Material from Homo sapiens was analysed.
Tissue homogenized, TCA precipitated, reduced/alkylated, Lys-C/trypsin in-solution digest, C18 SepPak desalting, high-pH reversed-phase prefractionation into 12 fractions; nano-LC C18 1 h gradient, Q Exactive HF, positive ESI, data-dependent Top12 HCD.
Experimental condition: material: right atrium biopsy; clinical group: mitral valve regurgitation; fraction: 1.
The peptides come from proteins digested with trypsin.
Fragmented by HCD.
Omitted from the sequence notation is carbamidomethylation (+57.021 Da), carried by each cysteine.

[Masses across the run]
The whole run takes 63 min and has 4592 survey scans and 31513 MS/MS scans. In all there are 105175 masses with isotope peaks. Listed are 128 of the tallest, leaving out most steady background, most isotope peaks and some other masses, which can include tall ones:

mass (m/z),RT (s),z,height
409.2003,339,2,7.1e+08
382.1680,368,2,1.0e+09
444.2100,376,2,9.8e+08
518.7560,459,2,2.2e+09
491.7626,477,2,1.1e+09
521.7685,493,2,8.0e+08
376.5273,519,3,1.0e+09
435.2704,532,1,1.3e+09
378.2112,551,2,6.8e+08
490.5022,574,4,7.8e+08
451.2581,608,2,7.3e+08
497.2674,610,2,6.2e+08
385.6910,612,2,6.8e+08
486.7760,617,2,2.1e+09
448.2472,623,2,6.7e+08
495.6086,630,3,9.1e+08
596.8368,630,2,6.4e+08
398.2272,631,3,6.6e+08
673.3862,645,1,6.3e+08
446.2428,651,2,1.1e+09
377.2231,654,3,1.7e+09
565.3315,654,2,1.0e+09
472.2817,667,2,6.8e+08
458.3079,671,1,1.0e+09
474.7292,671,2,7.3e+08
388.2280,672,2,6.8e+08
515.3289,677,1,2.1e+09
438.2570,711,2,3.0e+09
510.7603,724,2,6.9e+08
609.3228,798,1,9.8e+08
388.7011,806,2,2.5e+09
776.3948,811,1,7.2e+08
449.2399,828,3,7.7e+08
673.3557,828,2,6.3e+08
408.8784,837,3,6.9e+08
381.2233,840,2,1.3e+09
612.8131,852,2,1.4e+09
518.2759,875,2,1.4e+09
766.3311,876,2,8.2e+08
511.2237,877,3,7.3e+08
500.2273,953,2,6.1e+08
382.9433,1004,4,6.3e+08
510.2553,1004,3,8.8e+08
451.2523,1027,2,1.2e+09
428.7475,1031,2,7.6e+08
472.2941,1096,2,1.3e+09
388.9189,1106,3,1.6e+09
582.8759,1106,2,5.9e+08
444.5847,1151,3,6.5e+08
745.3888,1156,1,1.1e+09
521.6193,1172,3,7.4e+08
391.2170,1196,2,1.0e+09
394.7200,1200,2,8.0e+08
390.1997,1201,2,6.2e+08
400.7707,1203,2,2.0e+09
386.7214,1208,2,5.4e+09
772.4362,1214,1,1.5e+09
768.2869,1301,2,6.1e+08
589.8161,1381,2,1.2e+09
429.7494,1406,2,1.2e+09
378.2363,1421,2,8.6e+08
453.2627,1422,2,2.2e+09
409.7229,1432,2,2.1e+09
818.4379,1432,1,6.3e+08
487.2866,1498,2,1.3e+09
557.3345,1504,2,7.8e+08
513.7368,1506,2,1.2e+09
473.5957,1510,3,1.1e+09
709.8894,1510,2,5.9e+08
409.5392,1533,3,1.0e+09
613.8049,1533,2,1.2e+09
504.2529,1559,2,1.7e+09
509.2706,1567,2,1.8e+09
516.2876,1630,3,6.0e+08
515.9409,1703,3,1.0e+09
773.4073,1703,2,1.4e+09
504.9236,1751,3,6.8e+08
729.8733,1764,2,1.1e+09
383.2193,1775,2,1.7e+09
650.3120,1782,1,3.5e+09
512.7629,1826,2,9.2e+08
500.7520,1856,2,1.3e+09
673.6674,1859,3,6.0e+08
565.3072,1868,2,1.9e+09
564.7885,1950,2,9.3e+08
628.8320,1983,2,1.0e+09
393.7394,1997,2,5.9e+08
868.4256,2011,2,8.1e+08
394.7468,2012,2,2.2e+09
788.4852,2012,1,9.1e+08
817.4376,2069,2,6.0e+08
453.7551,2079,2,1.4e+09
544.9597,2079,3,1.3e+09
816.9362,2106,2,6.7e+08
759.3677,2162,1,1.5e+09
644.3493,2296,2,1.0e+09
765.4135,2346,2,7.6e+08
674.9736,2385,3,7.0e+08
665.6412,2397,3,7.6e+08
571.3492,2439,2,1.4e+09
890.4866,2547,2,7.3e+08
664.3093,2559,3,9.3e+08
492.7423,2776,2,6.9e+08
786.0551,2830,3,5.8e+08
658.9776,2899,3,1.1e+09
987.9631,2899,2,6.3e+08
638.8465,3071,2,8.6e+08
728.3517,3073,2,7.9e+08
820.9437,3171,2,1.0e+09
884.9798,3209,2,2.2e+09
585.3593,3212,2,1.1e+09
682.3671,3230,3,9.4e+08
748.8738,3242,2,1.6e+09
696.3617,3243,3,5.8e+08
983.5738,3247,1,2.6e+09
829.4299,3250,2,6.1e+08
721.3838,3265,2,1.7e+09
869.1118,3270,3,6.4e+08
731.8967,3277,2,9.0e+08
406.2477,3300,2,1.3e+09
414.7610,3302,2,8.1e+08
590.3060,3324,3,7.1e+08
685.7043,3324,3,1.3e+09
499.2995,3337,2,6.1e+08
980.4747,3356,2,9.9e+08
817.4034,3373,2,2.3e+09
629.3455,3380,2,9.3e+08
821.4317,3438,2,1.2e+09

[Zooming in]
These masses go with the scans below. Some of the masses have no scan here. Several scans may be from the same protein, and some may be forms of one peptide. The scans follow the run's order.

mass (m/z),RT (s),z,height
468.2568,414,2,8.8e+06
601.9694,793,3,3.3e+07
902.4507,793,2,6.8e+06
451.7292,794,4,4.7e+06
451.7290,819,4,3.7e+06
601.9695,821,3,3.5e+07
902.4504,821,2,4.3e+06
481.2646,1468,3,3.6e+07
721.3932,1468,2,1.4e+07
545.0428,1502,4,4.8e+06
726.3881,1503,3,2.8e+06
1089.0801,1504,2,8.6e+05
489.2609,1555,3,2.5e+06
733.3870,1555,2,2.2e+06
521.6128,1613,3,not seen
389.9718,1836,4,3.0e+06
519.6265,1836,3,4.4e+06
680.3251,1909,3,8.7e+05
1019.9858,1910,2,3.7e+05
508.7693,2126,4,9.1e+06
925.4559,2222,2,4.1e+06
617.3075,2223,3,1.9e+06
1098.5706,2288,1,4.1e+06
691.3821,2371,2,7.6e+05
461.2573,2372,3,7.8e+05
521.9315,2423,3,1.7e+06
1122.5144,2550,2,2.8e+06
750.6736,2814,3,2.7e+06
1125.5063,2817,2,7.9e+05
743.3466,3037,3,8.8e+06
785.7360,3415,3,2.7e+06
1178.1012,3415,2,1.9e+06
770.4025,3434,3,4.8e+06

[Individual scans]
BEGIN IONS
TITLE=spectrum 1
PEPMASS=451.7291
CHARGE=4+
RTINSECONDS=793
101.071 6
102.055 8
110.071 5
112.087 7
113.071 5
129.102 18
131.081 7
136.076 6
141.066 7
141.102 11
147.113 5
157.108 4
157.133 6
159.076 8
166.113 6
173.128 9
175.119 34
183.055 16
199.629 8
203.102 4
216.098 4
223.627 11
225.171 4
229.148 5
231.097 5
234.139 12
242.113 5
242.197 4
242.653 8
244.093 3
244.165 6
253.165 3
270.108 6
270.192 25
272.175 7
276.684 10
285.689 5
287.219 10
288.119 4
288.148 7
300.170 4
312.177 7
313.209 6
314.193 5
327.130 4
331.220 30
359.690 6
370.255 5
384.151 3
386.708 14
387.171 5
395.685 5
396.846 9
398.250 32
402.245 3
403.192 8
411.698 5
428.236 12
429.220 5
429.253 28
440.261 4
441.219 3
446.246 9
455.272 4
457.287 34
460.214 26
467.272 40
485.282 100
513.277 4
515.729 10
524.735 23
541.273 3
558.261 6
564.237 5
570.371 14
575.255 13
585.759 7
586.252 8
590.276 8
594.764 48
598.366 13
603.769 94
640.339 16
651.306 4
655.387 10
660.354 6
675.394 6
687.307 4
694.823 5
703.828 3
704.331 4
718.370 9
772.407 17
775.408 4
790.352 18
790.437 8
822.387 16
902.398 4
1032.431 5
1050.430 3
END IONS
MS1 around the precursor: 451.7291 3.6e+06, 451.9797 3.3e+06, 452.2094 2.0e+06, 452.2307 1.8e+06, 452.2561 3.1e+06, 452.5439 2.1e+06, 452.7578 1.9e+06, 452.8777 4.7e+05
Matched peaks: y1+ at 175.12; y2+ at 331.22; y2++ at 166.11; y3+ at 446.25; y3++ at 223.63; y4++ at 288.15; y5+ at 704.33; y6++ at 403.19; y7++ at 460.21; y8++ at 524.74; y9++ at 575.26; y10++ at 603.77; y12++ at 703.83; b2+ at 270.19; b3+ at 398.25; b3++ at 199.63; b4+ at 485.28; b5+ at 598.37; b6+ at 655.39; y1-H2O+ at 157.11; y2-H2O+ at 313.21; y2-NH3+ at 314.19; y3-H2O+ at 428.24; y3-NH3+ at 429.22; y4-NH3+ at 558.26; y5-NH3+ at 687.31; y7-NH3+ at 902.40; y8-H2O++ at 515.73; y10-H2O++ at 594.76; y11-H2O++ at 651.31; y12-H2O++ at 694.82; b2-NH3+ at 253.17; b4-H2O+ at 467.27; b4-H2O++ at 234.14; a2+ at 242.20; a3+ at 370.26; a4+ at 457.29; a5+ at 570.37; int GT-CO at 131.08; int GT-H2O at 141.07; int GT at 159.08; int TE-CO at 203.10; int QS at 216.10; int TE at 231.10; int EN at 244.09; int GTE-H2O at 270.11; int GTE at 288.12; imm(Q) at 101.07; imm(E) at 102.06; imm(R-NH3) at 112.09
Sequence: RLQSIGTENTEEN(deam)RR
How sure: 99%
Source protein: Fructose-bisphosphate aldolase A (ALDOA, P04075)

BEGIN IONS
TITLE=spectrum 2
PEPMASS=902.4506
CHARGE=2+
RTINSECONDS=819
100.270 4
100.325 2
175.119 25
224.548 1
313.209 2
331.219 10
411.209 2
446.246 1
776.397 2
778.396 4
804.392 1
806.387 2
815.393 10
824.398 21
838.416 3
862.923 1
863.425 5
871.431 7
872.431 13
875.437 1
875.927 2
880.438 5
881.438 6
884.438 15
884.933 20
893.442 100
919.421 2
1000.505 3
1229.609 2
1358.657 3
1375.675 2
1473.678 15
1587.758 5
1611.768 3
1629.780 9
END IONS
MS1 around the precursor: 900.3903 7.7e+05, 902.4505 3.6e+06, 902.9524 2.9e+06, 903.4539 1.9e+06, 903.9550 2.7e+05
Same neutral mass as scan 1, at another charge and at about the same time. Recurring here: scan 1's y1+, y2+ and y3+.
Matched peaks: y1+ at 175.12; y2+ at 331.22; y3+ at 446.25; y7+ at 919.42; y14++ at 824.40; b11+ at 1229.61; b12+ at 1358.66; b13+ at 1473.68; b14+ at 1629.78; b14++ at 815.39; y2-H2O+ at 313.21; b14-H2O+ at 1611.77; b14-H2O++ at 806.39; parent-H2O++ at 893.44
Sequence: RLQSIGTENTEEN(deam)RR
How sure: 90%
Source protein: Fructose-bisphosphate aldolase A (ALDOA, P04075)

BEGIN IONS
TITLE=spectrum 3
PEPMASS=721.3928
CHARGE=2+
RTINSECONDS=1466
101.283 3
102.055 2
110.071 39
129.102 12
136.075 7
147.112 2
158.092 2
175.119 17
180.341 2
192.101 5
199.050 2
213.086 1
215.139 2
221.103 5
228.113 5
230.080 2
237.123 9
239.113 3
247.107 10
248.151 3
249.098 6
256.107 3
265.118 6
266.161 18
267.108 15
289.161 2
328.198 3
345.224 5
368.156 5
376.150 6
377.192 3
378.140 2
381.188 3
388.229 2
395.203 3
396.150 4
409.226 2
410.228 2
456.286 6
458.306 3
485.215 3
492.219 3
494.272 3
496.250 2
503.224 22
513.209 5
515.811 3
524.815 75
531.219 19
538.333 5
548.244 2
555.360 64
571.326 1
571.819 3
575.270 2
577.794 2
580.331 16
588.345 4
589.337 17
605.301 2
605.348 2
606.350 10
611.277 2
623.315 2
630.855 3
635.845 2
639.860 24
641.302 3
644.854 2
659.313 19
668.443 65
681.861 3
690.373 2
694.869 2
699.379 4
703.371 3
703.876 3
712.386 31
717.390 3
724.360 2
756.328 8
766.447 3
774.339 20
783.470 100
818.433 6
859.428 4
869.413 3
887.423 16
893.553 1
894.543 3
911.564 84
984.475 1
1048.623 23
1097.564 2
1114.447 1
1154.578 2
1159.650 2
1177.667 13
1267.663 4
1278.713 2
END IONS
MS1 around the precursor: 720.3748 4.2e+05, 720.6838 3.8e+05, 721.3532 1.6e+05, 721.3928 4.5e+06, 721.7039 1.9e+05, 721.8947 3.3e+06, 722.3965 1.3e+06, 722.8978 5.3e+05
Matched peaks: y1+ at 175.12; y3+ at 345.22; y4+ at 458.31; y5+ at 555.36; y6+ at 668.44; y7+ at 783.47; y8+ at 911.56; y8++ at 456.29; y9+ at 1048.62; y9++ at 524.82; y10+ at 1177.67; y10++ at 589.34; y11+ at 1278.71; y11++ at 639.86; b2+ at 265.12; b4+ at 531.22; b5+ at 659.31; b6+ at 774.34; b7+ at 887.42; b8+ at 984.48; b9+ at 1097.56; b10+ at 1154.58; b10++ at 577.79; b11+ at 1267.66; y1-NH3+ at 158.09; y3-NH3+ at 328.20; y5-NH3+ at 538.33; y7-NH3+ at 766.45; y8-H2O+ at 893.55; y8-NH3+ at 894.54; y9-H2O++ at 515.81; y10-H2O+ at 1159.65; y10-H2O++ at 580.33; y11-H2O++ at 630.86; b2-H2O+ at 247.11; b3-H2O+ at 376.15; b4-H2O+ at 513.21; b5-H2O+ at 641.30; b6-H2O+ at 756.33; b7-H2O+ at 869.41; a2+ at 237.12; a4+ at 503.22; a7+ at 859.43; parent-H2O++ at 712.39; int EH-CO at 239.11; int EH-H2O at 249.10; int HK at 266.16; int EH at 267.11; int TEH at 368.16; int EHK-H2O at 377.19; int HKD at 381.19; int EHK at 395.20; int HKDI at 494.27; int TEHK at 496.25; imm(E) at 102.06; imm(H) at 110.07; imm(Y) at 136.08
Sequence: YTEHKDIPLGIR
How sure: 99%
Source protein: Nuclear protein localization protein 4 homolog (NPLOC4, Q8TAT6)

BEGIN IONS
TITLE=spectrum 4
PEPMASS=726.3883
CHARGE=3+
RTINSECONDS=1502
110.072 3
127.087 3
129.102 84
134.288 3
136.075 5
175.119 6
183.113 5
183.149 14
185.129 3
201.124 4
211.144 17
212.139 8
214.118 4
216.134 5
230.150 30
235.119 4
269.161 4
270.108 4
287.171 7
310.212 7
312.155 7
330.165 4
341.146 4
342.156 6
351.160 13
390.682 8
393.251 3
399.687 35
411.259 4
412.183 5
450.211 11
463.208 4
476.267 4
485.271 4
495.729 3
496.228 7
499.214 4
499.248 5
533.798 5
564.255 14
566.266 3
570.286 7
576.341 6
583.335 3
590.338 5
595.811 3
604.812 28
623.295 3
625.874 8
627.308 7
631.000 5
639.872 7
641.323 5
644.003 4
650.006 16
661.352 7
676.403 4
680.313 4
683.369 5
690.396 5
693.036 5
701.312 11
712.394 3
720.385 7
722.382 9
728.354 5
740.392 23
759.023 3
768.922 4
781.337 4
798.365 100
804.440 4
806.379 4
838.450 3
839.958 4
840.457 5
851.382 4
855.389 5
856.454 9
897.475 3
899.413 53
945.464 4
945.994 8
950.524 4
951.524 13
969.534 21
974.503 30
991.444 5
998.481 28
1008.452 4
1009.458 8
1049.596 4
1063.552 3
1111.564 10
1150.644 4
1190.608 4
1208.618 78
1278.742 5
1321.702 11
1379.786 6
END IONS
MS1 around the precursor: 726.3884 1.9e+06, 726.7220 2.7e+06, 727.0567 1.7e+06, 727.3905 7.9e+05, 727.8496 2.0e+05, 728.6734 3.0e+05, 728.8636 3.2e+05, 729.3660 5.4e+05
Matched peaks: y1+ at 175.12; y3+ at 463.21; y4+ at 564.26; y5+ at 701.31; y5++ at 351.16; y6+ at 798.37; y6++ at 399.69; y7+ at 899.41; y7++ at 450.21; y8+ at 998.48; y9+ at 1111.56; y10+ at 1208.62; y10++ at 604.81; y11+ at 1321.70; y11++ at 661.35; y13++ at 768.92; y14++ at 804.44; y15++ at 839.96; y16++ at 897.48; y17++ at 945.99; y17+++ at 631.00; y18++ at 974.50; y18+++ at 650.01; b2+ at 230.15; b3+ at 287.17; b5+ at 499.25; b6+ at 570.29; b7+ at 641.32; b8+ at 728.35; b9+ at 856.45; b10+ at 969.53; b10++ at 485.27; b11++ at 533.80; b12++ at 590.34; b13+ at 1278.74; b13++ at 639.87; b14+ at 1379.79; b14++ at 690.40; y5-H2O++ at 342.16; y6-NH3+ at 781.34; y6-H2O++ at 390.68; y10-H2O+ at 1190.61; y10-H2O++ at 595.81; b2-H2O+ at 212.14; b3-H2O+ at 269.16; b10-H2O+ at 951.52; b10-H2O++ at 476.27; parent-H2O+++ at 720.39; int VT-H2O at 183.11; int LP-CO at 183.15; int VT at 201.12; int LP at 211.14; int SK at 216.13; int PH at 235.12; int GPD at 270.11; int PLV at 310.21; int GPDA at 341.15; int PLVT at 411.26; imm(H) at 110.07; y15++ M+1 at 840.46
Sequence: TKGPDAASKLPLVTPHTQCR
How sure: 99%
Source protein: 26S proteasome regulatory subunit 4 (PSMC1, P62191)

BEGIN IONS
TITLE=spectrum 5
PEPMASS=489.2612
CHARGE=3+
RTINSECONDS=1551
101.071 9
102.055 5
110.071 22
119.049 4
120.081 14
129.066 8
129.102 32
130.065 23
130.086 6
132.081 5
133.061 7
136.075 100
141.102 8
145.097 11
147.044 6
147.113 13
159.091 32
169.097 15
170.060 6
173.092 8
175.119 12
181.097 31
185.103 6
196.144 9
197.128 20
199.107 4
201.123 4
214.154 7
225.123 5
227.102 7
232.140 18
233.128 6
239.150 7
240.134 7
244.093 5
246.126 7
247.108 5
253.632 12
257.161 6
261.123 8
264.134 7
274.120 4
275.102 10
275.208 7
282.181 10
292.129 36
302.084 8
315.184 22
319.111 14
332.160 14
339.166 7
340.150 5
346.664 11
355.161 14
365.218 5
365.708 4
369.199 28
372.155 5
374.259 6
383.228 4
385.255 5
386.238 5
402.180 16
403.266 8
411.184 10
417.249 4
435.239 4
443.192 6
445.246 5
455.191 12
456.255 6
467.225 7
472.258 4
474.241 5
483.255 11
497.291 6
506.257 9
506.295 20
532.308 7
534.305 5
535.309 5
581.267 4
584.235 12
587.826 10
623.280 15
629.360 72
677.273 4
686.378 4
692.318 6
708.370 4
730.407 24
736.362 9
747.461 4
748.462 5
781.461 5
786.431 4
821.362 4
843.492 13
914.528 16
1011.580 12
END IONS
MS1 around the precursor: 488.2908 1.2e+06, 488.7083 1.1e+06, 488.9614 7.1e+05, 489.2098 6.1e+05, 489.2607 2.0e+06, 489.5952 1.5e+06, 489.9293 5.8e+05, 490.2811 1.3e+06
Matched peaks: y1+ at 147.11; y2+ at 275.21; y3+ at 403.27; y4+ at 532.31; y5+ at 629.36; y5++ at 315.18; y6+ at 730.41; y6++ at 365.71; y7+ at 843.49; y8+ at 914.53; y9+ at 1011.58; y9++ at 506.30; y10++ at 587.83; b2+ at 292.13; b3+ at 455.19; b5+ at 623.28; b6+ at 736.36; y1-H2O+ at 129.10; y1-NH3+ at 130.09; y3-H2O+ at 385.26; y3-NH3+ at 386.24; y9-H2O++ at 497.29; b2-H2O+ at 274.12; b2-NH3+ at 275.10; a2+ at 264.13; a6+ at 708.37; parent-H2O+++ at 483.26; int PAL at 282.18; int YPA at 332.16; int PEQ at 355.16; int PALT at 383.23; int YPAL at 445.25; imm(Q) at 101.07; imm(E) at 102.06; imm(Y) at 136.08
Sequence: YQYPALTPEQKK
How sure: 99%
Source protein: Fructose-bisphosphate aldolase A (ALDOA, P04075)

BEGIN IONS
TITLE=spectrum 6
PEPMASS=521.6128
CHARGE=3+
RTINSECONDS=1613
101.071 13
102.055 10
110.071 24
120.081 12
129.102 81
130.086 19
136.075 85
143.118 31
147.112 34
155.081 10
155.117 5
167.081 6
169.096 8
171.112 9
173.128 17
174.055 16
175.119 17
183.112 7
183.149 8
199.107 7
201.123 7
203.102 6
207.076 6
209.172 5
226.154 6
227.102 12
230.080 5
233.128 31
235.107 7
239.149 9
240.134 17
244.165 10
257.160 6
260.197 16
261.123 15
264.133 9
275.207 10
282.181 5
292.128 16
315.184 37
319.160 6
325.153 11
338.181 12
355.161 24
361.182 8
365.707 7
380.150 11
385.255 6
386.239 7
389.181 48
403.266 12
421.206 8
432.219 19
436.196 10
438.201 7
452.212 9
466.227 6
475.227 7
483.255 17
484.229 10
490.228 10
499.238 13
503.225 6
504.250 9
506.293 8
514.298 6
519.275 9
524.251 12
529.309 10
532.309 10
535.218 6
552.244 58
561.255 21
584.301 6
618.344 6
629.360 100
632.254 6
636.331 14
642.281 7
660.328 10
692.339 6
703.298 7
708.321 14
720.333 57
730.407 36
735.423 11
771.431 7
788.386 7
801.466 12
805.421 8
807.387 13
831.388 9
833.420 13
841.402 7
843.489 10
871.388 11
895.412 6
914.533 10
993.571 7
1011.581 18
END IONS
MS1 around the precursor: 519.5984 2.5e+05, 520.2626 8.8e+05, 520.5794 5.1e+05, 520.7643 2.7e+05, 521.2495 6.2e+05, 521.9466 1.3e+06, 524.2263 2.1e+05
Relative to scan 5, this peptide measures about 97.05 Da heavier. The peaks in common include scan 5's y5+, y5++, y6+, y6++, y7+, y8+, y9+ and y9++. Shifted by that mass: scan 5's b2+ to 389.18 (b3+ here), b3+ to 552.24 (b4+ here), b5+ to 720.33 (b6+ here), b6+ to 833.42 (b7+ here).
Matched peaks: y1+ at 147.11; y2+ at 275.21; y3+ at 403.27; y4+ at 532.31; y5+ at 629.36; y5++ at 315.18; y6+ at 730.41; y6++ at 365.71; y7+ at 843.49; y8+ at 914.53; y9+ at 1011.58; y9++ at 506.29; b2+ at 261.12; b3+ at 389.18; b4+ at 552.24; b6+ at 720.33; b7+ at 833.42; y1-H2O+ at 129.10; y1-NH3+ at 130.09; y3-H2O+ at 385.26; y3-NH3+ at 386.24; y4-H2O+ at 514.30; y9-H2O+ at 993.57; b4-NH3+ at 535.22; a2+ at 233.13; a4+ at 524.25; a6+ at 692.34; a7+ at 805.42; int PA at 169.10; int TP-CO at 171.11; int TP at 199.11; int PE at 227.10; int QK at 257.16; int YQ-CO at 264.13; int PAL at 282.18; int YQ at 292.13; int PEQ at 355.16; int PEQK at 483.26; imm(Q) at 101.07; imm(E) at 102.06; imm(Y) at 136.08
Sequence: PYQYPALTPEQKK
How sure: 99%
Source protein: Fructose-bisphosphate aldolase A (ALDOA, P04075)

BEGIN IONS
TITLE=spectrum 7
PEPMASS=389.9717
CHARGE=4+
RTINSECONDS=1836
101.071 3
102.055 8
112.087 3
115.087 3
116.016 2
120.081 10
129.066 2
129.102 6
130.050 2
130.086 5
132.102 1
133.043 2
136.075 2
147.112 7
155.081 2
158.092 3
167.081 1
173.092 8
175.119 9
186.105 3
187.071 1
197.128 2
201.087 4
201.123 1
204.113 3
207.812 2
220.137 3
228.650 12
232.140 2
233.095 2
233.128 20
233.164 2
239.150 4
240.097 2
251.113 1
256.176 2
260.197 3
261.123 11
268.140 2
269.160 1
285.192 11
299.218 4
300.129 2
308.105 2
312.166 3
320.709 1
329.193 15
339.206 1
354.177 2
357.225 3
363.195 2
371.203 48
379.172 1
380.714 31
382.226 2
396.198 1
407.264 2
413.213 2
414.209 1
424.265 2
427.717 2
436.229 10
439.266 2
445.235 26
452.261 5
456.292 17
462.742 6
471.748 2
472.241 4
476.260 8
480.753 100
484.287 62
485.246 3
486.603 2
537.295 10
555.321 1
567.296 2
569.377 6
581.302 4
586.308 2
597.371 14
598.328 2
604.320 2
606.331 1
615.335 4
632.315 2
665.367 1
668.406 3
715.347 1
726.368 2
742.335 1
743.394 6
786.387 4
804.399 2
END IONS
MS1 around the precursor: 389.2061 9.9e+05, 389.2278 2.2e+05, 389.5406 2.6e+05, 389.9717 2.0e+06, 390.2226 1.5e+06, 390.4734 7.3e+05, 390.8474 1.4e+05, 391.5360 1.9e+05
Matched peaks: y1+ at 175.12; y2+ at 232.14; y3+ at 329.19; y4+ at 476.26; y6++ at 380.71; y7++ at 445.24; y8++ at 480.75; y9++ at 537.30; y12+++ at 486.60; b2+ at 256.18; b3+ at 371.20; b3++ at 186.11; b4+ at 484.29; b5+ at 597.37; b6+ at 668.41; y1-NH3+ at 158.09; y3-NH3+ at 312.17; y5-NH3+ at 615.34; y6-NH3+ at 743.39; y7-H2O++ at 436.23; y8-H2O++ at 471.75; y8-NH3++ at 472.24; b2-NH3+ at 239.15; b2-NH3++ at 120.08; b3-NH3+ at 354.18; b10-NH3++ at 606.33; a4+ at 456.29; a5+ at 569.38; int PG at 155.08; int AE-CO at 173.09; int AE at 201.09; int EQR-H2O at 396.20; int EQR at 414.21; int AEQR at 485.25; imm(Q) at 101.07; imm(E) at 102.06; imm(R-NH3) at 112.09
Sequence: VRDLLAEQRFPGR
How sure: 99%
Source protein: Protein THEM6 (THEM6, Q8WUY1)

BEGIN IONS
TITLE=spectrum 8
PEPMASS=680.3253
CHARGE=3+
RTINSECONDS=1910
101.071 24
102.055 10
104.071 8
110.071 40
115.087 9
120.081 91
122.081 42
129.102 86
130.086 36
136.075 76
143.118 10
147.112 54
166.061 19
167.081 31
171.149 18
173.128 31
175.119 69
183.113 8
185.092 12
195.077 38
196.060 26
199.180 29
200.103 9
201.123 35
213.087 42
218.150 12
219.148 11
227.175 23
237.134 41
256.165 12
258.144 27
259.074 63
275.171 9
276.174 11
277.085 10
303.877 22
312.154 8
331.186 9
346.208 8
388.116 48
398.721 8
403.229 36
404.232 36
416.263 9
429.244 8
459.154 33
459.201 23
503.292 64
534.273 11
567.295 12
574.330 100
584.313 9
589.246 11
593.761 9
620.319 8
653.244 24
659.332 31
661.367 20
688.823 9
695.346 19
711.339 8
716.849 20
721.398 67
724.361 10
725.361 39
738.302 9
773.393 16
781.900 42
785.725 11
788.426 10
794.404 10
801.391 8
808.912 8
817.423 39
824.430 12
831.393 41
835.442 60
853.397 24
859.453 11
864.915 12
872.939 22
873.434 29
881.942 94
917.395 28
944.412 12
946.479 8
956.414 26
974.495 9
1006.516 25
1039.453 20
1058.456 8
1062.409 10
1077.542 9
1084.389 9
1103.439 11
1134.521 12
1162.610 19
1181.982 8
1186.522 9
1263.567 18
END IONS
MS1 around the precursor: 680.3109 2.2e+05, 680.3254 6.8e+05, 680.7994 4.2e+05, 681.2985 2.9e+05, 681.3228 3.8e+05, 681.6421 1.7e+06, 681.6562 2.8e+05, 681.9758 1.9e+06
Matched peaks: y1+ at 175.12; y3+ at 416.26; y4+ at 503.29; y5+ at 574.33; y6+ at 721.40; y7+ at 835.44; y9+ at 1077.54; y12++ at 725.36; y13++ at 781.90; y14++ at 817.42; y15++ at 881.94; b2+ at 277.09; y8-NH3+ at 946.48; y12-NH3++ at 716.85; y13-NH3++ at 773.39; y14-NH3++ at 808.91; y15-H2O++ at 872.94; y15-NH3++ at 873.43; b2-CH4SO+ at 213.09; b2-H2O+ at 259.07; b3-H2O+ at 388.12; b4-H2O+ at 459.15; b8-H2O+ at 944.41; b9-H2O+ at 1058.46; b10-H2O+ at 1186.52; b10-H2O++ at 593.76; a1+ at 102.06; imm(Q) at 101.07; imm(F) at 120.08
Sequence: EM(ox)EAIRTDNQNFASQLR
How sure: 99%
Source protein: Myotonin-protein kinase (DMPK, Q09013)

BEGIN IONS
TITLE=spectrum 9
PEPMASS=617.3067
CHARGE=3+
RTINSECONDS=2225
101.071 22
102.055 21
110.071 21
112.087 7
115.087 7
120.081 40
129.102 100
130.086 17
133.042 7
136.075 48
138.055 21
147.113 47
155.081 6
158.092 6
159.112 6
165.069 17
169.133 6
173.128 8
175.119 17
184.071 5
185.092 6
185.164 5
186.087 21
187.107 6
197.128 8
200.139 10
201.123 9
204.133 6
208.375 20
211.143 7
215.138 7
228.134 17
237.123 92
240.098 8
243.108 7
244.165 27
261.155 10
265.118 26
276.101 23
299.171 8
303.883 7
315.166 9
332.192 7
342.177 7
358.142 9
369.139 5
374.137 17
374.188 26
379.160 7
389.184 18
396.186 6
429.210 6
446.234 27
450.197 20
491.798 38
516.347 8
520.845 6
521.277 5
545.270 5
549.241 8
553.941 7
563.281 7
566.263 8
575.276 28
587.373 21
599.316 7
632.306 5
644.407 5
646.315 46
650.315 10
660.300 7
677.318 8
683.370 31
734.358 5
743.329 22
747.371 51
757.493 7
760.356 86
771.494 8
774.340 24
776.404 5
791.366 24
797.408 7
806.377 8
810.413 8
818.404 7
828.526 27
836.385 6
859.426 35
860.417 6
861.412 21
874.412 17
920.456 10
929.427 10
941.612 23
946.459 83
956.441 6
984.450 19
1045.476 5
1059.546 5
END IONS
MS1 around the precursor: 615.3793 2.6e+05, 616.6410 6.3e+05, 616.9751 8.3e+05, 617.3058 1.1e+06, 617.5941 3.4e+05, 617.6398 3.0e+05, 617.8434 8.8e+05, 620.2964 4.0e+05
Matched peaks: y1+ at 147.11; y2+ at 204.13; y3+ at 332.19; y4+ at 446.23; y5+ at 575.28; y6+ at 646.32; y7+ at 760.36; y8+ at 859.43; y9+ at 946.46; y10+ at 1059.55; b2+ at 265.12; b3+ at 379.16; b4+ at 450.20; b5+ at 563.28; b6+ at 677.32; b7+ at 791.37; y1-H2O+ at 129.10; y1-NH3+ at 130.09; y2-NH3+ at 187.11; y3-NH3+ at 315.17; y4-NH3+ at 429.21; y7-NH3+ at 743.33; y9-NH3+ at 929.43; b5-H2O+ at 545.27; b6-NH3+ at 660.30; b7-NH3+ at 774.34; a2+ at 237.12; int NA-CO at 158.09; int LS-CO at 173.13; int NA at 186.09; int LN-CO at 200.14; int LS at 201.12; int LN at 228.13; int NQ at 243.11; int NAL at 299.17; int LNN at 342.18; imm(Q) at 101.07; imm(E) at 102.06; imm(Y) at 136.08
Sequence: TYNALNNLSVNAENQGK
How sure: 99%
Source protein: Armadillo repeat-containing X-linked protein 1 (ARMCX1, Q9P291)

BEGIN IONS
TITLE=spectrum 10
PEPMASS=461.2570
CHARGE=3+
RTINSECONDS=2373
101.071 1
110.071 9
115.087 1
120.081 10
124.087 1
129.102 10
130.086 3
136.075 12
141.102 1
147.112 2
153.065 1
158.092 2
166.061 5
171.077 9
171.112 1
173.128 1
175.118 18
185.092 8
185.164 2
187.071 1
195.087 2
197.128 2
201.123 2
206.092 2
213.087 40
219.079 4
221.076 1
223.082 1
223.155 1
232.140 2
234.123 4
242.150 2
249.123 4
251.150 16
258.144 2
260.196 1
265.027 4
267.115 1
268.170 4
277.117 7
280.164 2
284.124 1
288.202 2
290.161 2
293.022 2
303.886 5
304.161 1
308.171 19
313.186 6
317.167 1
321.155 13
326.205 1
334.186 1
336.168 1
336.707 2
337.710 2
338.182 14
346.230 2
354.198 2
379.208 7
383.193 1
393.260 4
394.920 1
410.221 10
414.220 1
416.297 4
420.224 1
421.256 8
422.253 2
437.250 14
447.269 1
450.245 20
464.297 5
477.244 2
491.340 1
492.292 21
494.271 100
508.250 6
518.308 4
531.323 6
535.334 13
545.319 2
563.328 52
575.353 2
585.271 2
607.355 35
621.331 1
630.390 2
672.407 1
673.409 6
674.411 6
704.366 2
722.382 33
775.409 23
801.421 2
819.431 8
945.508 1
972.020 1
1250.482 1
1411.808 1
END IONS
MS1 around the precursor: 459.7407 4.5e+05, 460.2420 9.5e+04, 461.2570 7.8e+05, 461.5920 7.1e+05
Matched peaks: y1+ at 175.12; y2+ at 338.18; y3+ at 437.25; y4+ at 494.27; y5+ at 607.36; y6+ at 722.38; y7+ at 819.43; y7++ at 410.22; b2+ at 251.15; b3+ at 308.17; b4+ at 421.26; b5+ at 492.29; b6+ at 563.33; b8+ at 775.41; b10+ at 945.51; y1-NH3+ at 158.09; y2-NH3+ at 321.16; y3-NH3+ at 420.22; y4-NH3+ at 477.24; y6-H2O+ at 704.37; y7-H2O+ at 801.42; b3-H2O+ at 290.16; b6-H2O+ at 545.32; a2+ at 223.16; a4+ at 393.26; a5+ at 464.30; a6+ at 535.33; int GL at 171.11; int PD-CO at 185.09; int HG at 195.09; int PD at 213.09; int GLA at 242.15; int APD at 284.12; int GLAA at 313.19; int HGLA at 379.21; int PDIG at 383.19; imm(H) at 110.07; imm(Y) at 136.08
Sequence: IHGLAAPDIGVYR
How sure: 99%
Source protein: ADAMTS-like protein 3 (ADAMTSL3, P82987)

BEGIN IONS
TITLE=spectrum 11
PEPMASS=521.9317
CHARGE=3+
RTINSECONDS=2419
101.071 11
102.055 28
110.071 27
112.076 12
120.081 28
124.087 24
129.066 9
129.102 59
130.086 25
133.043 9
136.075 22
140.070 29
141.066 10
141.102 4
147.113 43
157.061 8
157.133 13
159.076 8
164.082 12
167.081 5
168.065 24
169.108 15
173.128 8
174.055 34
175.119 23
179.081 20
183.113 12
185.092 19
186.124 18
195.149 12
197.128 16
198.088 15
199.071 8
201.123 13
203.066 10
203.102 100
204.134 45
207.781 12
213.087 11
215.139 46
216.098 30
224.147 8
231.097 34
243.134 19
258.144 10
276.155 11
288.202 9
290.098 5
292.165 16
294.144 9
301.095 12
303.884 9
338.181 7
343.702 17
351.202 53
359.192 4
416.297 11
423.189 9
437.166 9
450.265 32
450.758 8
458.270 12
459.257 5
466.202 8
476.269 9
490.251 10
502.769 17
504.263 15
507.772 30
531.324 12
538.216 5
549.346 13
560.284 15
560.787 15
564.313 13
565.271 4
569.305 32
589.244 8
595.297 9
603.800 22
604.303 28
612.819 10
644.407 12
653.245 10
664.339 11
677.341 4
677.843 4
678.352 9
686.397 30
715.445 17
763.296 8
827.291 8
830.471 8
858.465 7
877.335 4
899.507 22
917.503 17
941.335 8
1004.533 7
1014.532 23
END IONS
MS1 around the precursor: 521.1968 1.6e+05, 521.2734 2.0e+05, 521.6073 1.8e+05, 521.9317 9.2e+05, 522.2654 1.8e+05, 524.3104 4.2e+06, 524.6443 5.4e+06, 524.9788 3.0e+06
Matched peaks: -
Sequence: no peptide assigned

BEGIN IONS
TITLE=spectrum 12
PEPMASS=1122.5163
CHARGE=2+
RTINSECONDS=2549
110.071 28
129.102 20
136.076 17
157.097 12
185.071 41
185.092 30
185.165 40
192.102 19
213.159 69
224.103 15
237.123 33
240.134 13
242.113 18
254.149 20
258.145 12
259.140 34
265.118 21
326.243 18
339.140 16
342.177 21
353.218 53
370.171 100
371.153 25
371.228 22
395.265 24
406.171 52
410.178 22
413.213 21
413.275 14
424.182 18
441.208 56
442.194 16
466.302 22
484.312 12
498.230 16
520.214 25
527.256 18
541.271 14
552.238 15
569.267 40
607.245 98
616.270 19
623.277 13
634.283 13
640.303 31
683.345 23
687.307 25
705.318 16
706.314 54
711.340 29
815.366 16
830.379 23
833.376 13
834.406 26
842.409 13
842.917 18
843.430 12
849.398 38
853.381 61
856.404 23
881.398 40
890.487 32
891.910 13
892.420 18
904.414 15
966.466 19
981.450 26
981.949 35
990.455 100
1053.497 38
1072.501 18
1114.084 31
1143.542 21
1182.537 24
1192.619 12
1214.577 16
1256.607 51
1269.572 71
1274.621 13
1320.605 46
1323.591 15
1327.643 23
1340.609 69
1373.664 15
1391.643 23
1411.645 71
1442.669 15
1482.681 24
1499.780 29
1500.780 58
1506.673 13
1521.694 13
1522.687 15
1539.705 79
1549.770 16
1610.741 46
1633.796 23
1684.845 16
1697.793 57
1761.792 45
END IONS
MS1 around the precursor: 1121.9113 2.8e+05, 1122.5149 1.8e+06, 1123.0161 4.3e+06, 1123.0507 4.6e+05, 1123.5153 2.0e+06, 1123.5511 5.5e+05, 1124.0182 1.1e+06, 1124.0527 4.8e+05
Matched peaks: y3+ at 406.17; y4+ at 520.21; y5+ at 607.25; y6+ at 706.31; y7+ at 853.38; y8+ at 966.47; y9+ at 1053.50; y10+ at 1182.54; y11+ at 1269.57; y12+ at 1340.61; y13+ at 1411.65; y14+ at 1482.68; y15+ at 1539.71; y16+ at 1610.74; y20++ at 990.46; b2+ at 265.12; b6+ at 634.28; b7+ at 705.32; b9+ at 833.38; b10+ at 904.41; b15+ at 1391.64; y12-NH3+ at 1323.59; y15-NH3+ at 1522.69; y20-H2O++ at 981.45; y20-NH3++ at 981.95; b6-H2O+ at 616.27; b7-H2O+ at 687.31; b9-H2O+ at 815.37; b16-NH3+ at 1521.69; a2+ at 237.12; int PSG-H2O at 224.10; int PSG at 242.11; int NH(ox)A at 339.14; int PSGQ at 370.17; int PSGQA at 441.21; int PSGQAG at 498.23; imm(H) at 110.07; imm(Y) at 136.08
Sequence: YTPSGQAGAAASESLFVSNH(ox)AY
How sure: 70%
Next best: anything else (prob. 30%)
Source protein: Fructose-bisphosphate aldolase A (ALDOA, P04075), if the peptide is right

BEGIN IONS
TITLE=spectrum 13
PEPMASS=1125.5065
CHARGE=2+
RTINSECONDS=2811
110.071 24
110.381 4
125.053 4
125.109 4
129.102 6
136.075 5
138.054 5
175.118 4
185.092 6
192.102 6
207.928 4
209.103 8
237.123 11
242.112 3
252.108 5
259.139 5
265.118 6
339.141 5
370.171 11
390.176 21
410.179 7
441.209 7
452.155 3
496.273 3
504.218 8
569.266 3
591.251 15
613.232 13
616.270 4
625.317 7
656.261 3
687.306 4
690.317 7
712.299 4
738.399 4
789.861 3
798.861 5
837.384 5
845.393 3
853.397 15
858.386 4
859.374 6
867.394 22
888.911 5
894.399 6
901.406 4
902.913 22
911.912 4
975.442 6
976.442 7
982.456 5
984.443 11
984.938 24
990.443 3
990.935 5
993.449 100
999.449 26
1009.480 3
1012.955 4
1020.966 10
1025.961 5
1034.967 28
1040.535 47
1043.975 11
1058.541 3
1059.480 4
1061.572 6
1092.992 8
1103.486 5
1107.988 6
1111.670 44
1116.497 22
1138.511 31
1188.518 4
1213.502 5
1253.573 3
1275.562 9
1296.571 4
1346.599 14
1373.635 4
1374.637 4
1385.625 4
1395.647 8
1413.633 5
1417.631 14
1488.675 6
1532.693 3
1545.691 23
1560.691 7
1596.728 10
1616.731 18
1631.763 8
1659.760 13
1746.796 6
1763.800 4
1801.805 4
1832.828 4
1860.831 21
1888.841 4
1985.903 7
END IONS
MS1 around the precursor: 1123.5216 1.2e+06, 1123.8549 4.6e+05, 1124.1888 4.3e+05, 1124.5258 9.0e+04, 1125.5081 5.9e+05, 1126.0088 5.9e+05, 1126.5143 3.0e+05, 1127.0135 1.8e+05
Matched peaks: y3+ at 390.18; y4+ at 504.22; y5+ at 591.25; y6+ at 690.32; y7+ at 837.38; y10+ at 1188.52; y11+ at 1275.56; y12+ at 1346.60; y13+ at 1417.63; y14+ at 1488.68; y15+ at 1545.69; y16+ at 1616.73; y18+ at 1801.81; y18++ at 901.41; y19+ at 1888.84; y20+ at 1985.90; y20++ at 993.45; y21++ at 1043.98; b2+ at 265.12; b11+ at 975.44; b13+ at 1213.50; b15+ at 1413.63; b16+ at 1560.69; b17+ at 1659.76; b18+ at 1746.80; b19+ at 1860.83; b20++ at 999.45; b21++ at 1034.97; y20-H2O++ at 984.44; y20-NH3++ at 984.94; b6-H2O+ at 616.27; b7-H2O+ at 687.31; b20-H2O++ at 990.44; b20-NH3++ at 990.94; b21-H2O++ at 1025.96; a2+ at 237.12; a15+ at 1385.63; a16+ at 1532.69; a17+ at 1631.76; a19+ at 1832.83; parent-H2O++ at 1116.50; int PS at 185.09; int HA at 209.10; int PSG at 242.11; int NH at 252.11; int SNH at 339.14; int PSGQ at 370.17; int SNHA at 410.18; int PSGQA at 441.21; imm(H) at 110.07; imm(Y) at 136.08; b11+ M+1 at 976.44
Sequence: YTPSGQAGAAASESLFVSNHAY with a sodium ion in place of a proton (+21.982 Da) (unlocalised)
How sure: 90%
Source protein: Fructose-bisphosphate aldolase A (ALDOA, P04075)

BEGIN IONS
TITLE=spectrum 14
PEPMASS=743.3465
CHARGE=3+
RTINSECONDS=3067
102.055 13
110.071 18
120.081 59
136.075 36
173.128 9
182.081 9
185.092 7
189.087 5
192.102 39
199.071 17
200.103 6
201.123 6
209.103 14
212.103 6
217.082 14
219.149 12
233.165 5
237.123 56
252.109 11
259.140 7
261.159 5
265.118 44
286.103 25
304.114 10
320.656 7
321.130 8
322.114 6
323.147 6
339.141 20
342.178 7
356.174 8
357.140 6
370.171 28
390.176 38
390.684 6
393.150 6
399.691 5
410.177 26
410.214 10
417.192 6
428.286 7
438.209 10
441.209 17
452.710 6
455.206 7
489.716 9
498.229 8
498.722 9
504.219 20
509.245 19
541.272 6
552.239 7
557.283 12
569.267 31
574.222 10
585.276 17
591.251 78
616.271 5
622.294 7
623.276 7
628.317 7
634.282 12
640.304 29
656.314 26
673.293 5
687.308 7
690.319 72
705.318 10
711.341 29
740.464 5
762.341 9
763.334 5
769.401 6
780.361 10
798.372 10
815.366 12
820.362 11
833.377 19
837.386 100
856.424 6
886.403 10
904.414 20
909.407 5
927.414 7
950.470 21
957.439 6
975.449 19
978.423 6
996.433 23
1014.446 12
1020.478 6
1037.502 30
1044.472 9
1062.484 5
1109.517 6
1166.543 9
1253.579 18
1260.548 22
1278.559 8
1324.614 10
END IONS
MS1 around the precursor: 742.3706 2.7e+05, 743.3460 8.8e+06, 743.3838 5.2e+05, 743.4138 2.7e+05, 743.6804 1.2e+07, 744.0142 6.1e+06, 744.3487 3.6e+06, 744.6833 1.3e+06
Against scan 13, the neutral mass is about 21.98 Da lighter. Shared peaks include scan 13's b2+, b11+, y3+, y4+, y5+, y6+ and y7+. Shifted by that mass: that scan's y10+ to 1166.54, y11+ to 1253.58, y12+ to 1324.61.
Matched peaks: y1+ at 182.08; y3+ at 390.18; y4+ at 504.22; y5+ at 591.25; y6+ at 690.32; y7+ at 837.39; y8+ at 950.47; y9+ at 1037.50; y10+ at 1166.54; y11+ at 1253.58; y12+ at 1324.61; b2+ at 265.12; b6+ at 634.28; b7+ at 705.32; b8+ at 762.34; b9+ at 833.38; b10+ at 904.41; b11+ at 975.45; b12+ at 1062.48; b14+ at 1278.56; y5-NH3+ at 574.22; y6-NH3+ at 673.29; y7-NH3+ at 820.36; y9-NH3+ at 1020.48; b6-H2O+ at 616.27; b7-H2O+ at 687.31; b9-H2O+ at 815.37; b10-H2O+ at 886.40; b11-H2O+ at 957.44; b12-H2O+ at 1044.47; b14-H2O+ at 1260.55; a2+ at 237.12; int SL-CO at 173.13; int PS at 185.09; int SE-CO at 189.09; int SE-H2O at 199.07; int QA at 200.10; int SL at 201.12; int HA at 209.10; int SE at 217.08; int LF-CO at 233.17; int NH at 252.11; int LF at 261.16; int SES-H2O at 286.10; int SES at 304.11; int SNH-H2O at 321.13; int NHA at 323.15; int SNH at 339.14; int PSGQ at 370.17; int SNHA at 410.18; int VSNH at 438.21; int PSGQA at 441.21; int PSGQAG at 498.23; imm(E) at 102.06; imm(H) at 110.07; imm(F) at 120.08; imm(Y) at 136.08
Sequence: YTPSGQAGAAASESLFVSNHAY
How sure: 98%
Source protein: Fructose-bisphosphate aldolase A (ALDOA, P04075)

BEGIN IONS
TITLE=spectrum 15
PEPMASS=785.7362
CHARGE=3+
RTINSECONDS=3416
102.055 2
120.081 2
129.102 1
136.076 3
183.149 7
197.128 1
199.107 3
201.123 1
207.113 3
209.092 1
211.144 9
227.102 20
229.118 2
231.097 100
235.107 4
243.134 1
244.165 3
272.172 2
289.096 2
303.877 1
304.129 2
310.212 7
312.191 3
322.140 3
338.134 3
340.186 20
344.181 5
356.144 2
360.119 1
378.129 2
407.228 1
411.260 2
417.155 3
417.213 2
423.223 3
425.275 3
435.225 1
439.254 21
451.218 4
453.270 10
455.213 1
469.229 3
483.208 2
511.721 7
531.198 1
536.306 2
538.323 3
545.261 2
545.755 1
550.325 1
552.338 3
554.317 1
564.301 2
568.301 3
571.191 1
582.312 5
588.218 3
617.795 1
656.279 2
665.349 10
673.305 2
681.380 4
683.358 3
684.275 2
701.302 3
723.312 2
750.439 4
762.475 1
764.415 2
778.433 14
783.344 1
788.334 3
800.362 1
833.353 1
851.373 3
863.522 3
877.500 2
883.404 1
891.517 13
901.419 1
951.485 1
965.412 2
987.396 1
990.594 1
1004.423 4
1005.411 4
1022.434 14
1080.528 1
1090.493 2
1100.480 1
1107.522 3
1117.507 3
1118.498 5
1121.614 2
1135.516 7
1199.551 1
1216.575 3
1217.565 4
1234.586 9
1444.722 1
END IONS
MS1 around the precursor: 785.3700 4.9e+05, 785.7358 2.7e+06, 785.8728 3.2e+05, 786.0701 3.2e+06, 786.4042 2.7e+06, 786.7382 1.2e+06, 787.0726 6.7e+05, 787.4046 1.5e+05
Matched peaks: y2+ at 231.10; y3+ at 344.18; y6+ at 683.36; y10+ at 1121.61; b2+ at 235.11; b3+ at 322.14; b4+ at 435.23; b6+ at 723.31; b7+ at 851.37; b8+ at 965.41; b9+ at 1022.43; b10+ at 1135.52; b11+ at 1234.59; b13+ at 1444.72; y4-H2O+ at 439.25; y5-H2O+ at 568.30; y6-H2O+ at 665.35; b3-H2O+ at 304.13; b4-H2O+ at 417.21; b7-H2O+ at 833.35; b9-H2O+ at 1004.42; b9-NH3+ at 1005.41; b10-H2O+ at 1117.51; b10-NH3+ at 1118.50; b11-H2O+ at 1216.58; b11-NH3+ at 1217.57; a2+ at 207.11; a4+ at 407.23; a10+ at 1107.52; int PI-CO at 183.15; int VP at 197.13; int EP-CO at 199.11; int SI at 201.12; int EP-H2O at 209.09; int PI at 211.14; int EP at 227.10; int VE at 229.12; int EI at 243.13; int CQ at 289.10; int IVP at 310.21; int EPE-H2O at 338.13; int PEI at 340.19; int EPE at 356.14; int CQQ at 417.16; int PEIL at 453.27; int VEPE at 455.21; int EPEI at 469.23; int CQQN at 531.20; int PIVEP at 536.31; int PEILP at 550.33; imm(E) at 102.06; imm(Y) at 136.08
Sequence: YASICQQNGIVPIVEPEILPD
How sure: 98%
Source protein: Fructose-bisphosphate aldolase A (ALDOA, P04075) (or a close relative)

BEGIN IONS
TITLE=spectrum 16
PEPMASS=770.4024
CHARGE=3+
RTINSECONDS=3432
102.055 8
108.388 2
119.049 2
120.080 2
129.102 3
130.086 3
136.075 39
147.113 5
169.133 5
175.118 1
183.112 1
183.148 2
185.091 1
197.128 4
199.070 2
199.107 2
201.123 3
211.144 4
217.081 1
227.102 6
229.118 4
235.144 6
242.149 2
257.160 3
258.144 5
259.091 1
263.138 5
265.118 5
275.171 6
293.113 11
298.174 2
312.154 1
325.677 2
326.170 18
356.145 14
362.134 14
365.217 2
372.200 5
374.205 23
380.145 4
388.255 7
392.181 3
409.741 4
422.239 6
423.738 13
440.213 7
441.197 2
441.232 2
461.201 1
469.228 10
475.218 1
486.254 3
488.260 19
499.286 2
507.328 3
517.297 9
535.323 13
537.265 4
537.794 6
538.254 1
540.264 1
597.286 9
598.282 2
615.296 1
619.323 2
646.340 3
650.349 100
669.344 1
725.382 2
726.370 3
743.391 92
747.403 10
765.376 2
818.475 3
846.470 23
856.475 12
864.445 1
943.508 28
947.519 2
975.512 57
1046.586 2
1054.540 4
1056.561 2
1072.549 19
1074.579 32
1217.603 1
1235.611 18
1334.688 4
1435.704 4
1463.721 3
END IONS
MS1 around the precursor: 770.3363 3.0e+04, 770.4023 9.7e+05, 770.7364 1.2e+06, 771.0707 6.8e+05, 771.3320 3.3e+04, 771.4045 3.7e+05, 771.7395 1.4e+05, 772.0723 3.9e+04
Matched peaks: -
Sequence: unknown

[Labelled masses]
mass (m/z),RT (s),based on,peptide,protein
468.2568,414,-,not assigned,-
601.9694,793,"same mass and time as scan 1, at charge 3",RLQSIGTENTEEN(deam)RR,ALDOA
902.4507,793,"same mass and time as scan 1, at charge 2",RLQSIGTENTEEN(deam)RR,ALDOA
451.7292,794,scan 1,RLQSIGTENTEEN(deam)RR,ALDOA
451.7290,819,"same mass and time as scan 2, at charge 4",RLQSIGTENTEEN(deam)RR,ALDOA
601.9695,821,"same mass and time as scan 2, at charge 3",RLQSIGTENTEEN(deam)RR,ALDOA
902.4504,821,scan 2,RLQSIGTENTEEN(deam)RR,ALDOA
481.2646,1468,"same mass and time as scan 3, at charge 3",YTEHKDIPLGIR,NPLOC4
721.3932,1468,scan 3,YTEHKDIPLGIR,NPLOC4
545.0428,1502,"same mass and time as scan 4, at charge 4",TKGPDAASKLPLVTPHTQCR,PSMC1
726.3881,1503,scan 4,TKGPDAASKLPLVTPHTQCR,PSMC1
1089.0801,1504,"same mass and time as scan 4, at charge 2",TKGPDAASKLPLVTPHTQCR,PSMC1
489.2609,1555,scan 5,YQYPALTPEQKK,ALDOA
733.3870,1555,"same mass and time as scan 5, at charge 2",YQYPALTPEQKK,ALDOA
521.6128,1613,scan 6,PYQYPALTPEQKK,ALDOA
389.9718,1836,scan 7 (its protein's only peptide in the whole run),VRDLLAEQRFPGR,THEM6 (rests on one peptide)
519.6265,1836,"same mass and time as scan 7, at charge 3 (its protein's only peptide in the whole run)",VRDLLAEQRFPGR,THEM6 (rests on one peptide)
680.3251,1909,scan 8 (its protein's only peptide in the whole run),EM(ox)EAIRTDNQNFASQLR,DMPK (rests on one peptide)
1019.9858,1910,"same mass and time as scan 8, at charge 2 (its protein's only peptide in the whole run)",EM(ox)EAIRTDNQNFASQLR,DMPK (rests on one peptide)
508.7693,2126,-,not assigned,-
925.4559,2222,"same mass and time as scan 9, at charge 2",TYNALNNLSVNAENQGK,ARMCX1
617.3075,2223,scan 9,TYNALNNLSVNAENQGK,ARMCX1
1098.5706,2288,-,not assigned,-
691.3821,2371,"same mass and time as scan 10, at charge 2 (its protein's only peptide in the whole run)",IHGLAAPDIGVYR,ADAMTSL3 (rests on one peptide)
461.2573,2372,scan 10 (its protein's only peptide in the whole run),IHGLAAPDIGVYR,ADAMTSL3 (rests on one peptide)
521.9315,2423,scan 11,not assigned,-
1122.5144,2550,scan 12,YTPSGQAGAAASESLFVSNH(ox)AY (uncertain),"ALDOA, if the peptide is right"
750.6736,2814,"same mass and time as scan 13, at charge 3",YTPSGQAGAAASESLFVSNHAY + a sodium ion in place of a proton (+21.982 Da) (site open),ALDOA
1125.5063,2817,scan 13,YTPSGQAGAAASESLFVSNHAY with a sodium ion in place of a proton (+21.982 Da) (unlocalised),ALDOA
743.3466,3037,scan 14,YTPSGQAGAAASESLFVSNHAY,ALDOA
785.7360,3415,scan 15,YASICQQNGIVPIVEPEILPD,ALDOA (or a close relative)
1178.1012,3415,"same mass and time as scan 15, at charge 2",YASICQQNGIVPIVEPEILPD,ALDOA (or a close relative)
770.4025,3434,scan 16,not assigned,-

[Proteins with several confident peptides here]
- Scans 1, 2, 5, 6, 13, 14 and 15: 5 peptides of Fructose-bisphosphate aldolase A (ALDOA, P04075). These scans cover residues 2-14, 43-57, 174-194 and 343-364 of its 364 residues. 1 of the peptides could also come from a close relative. Scan 12 may belong here too.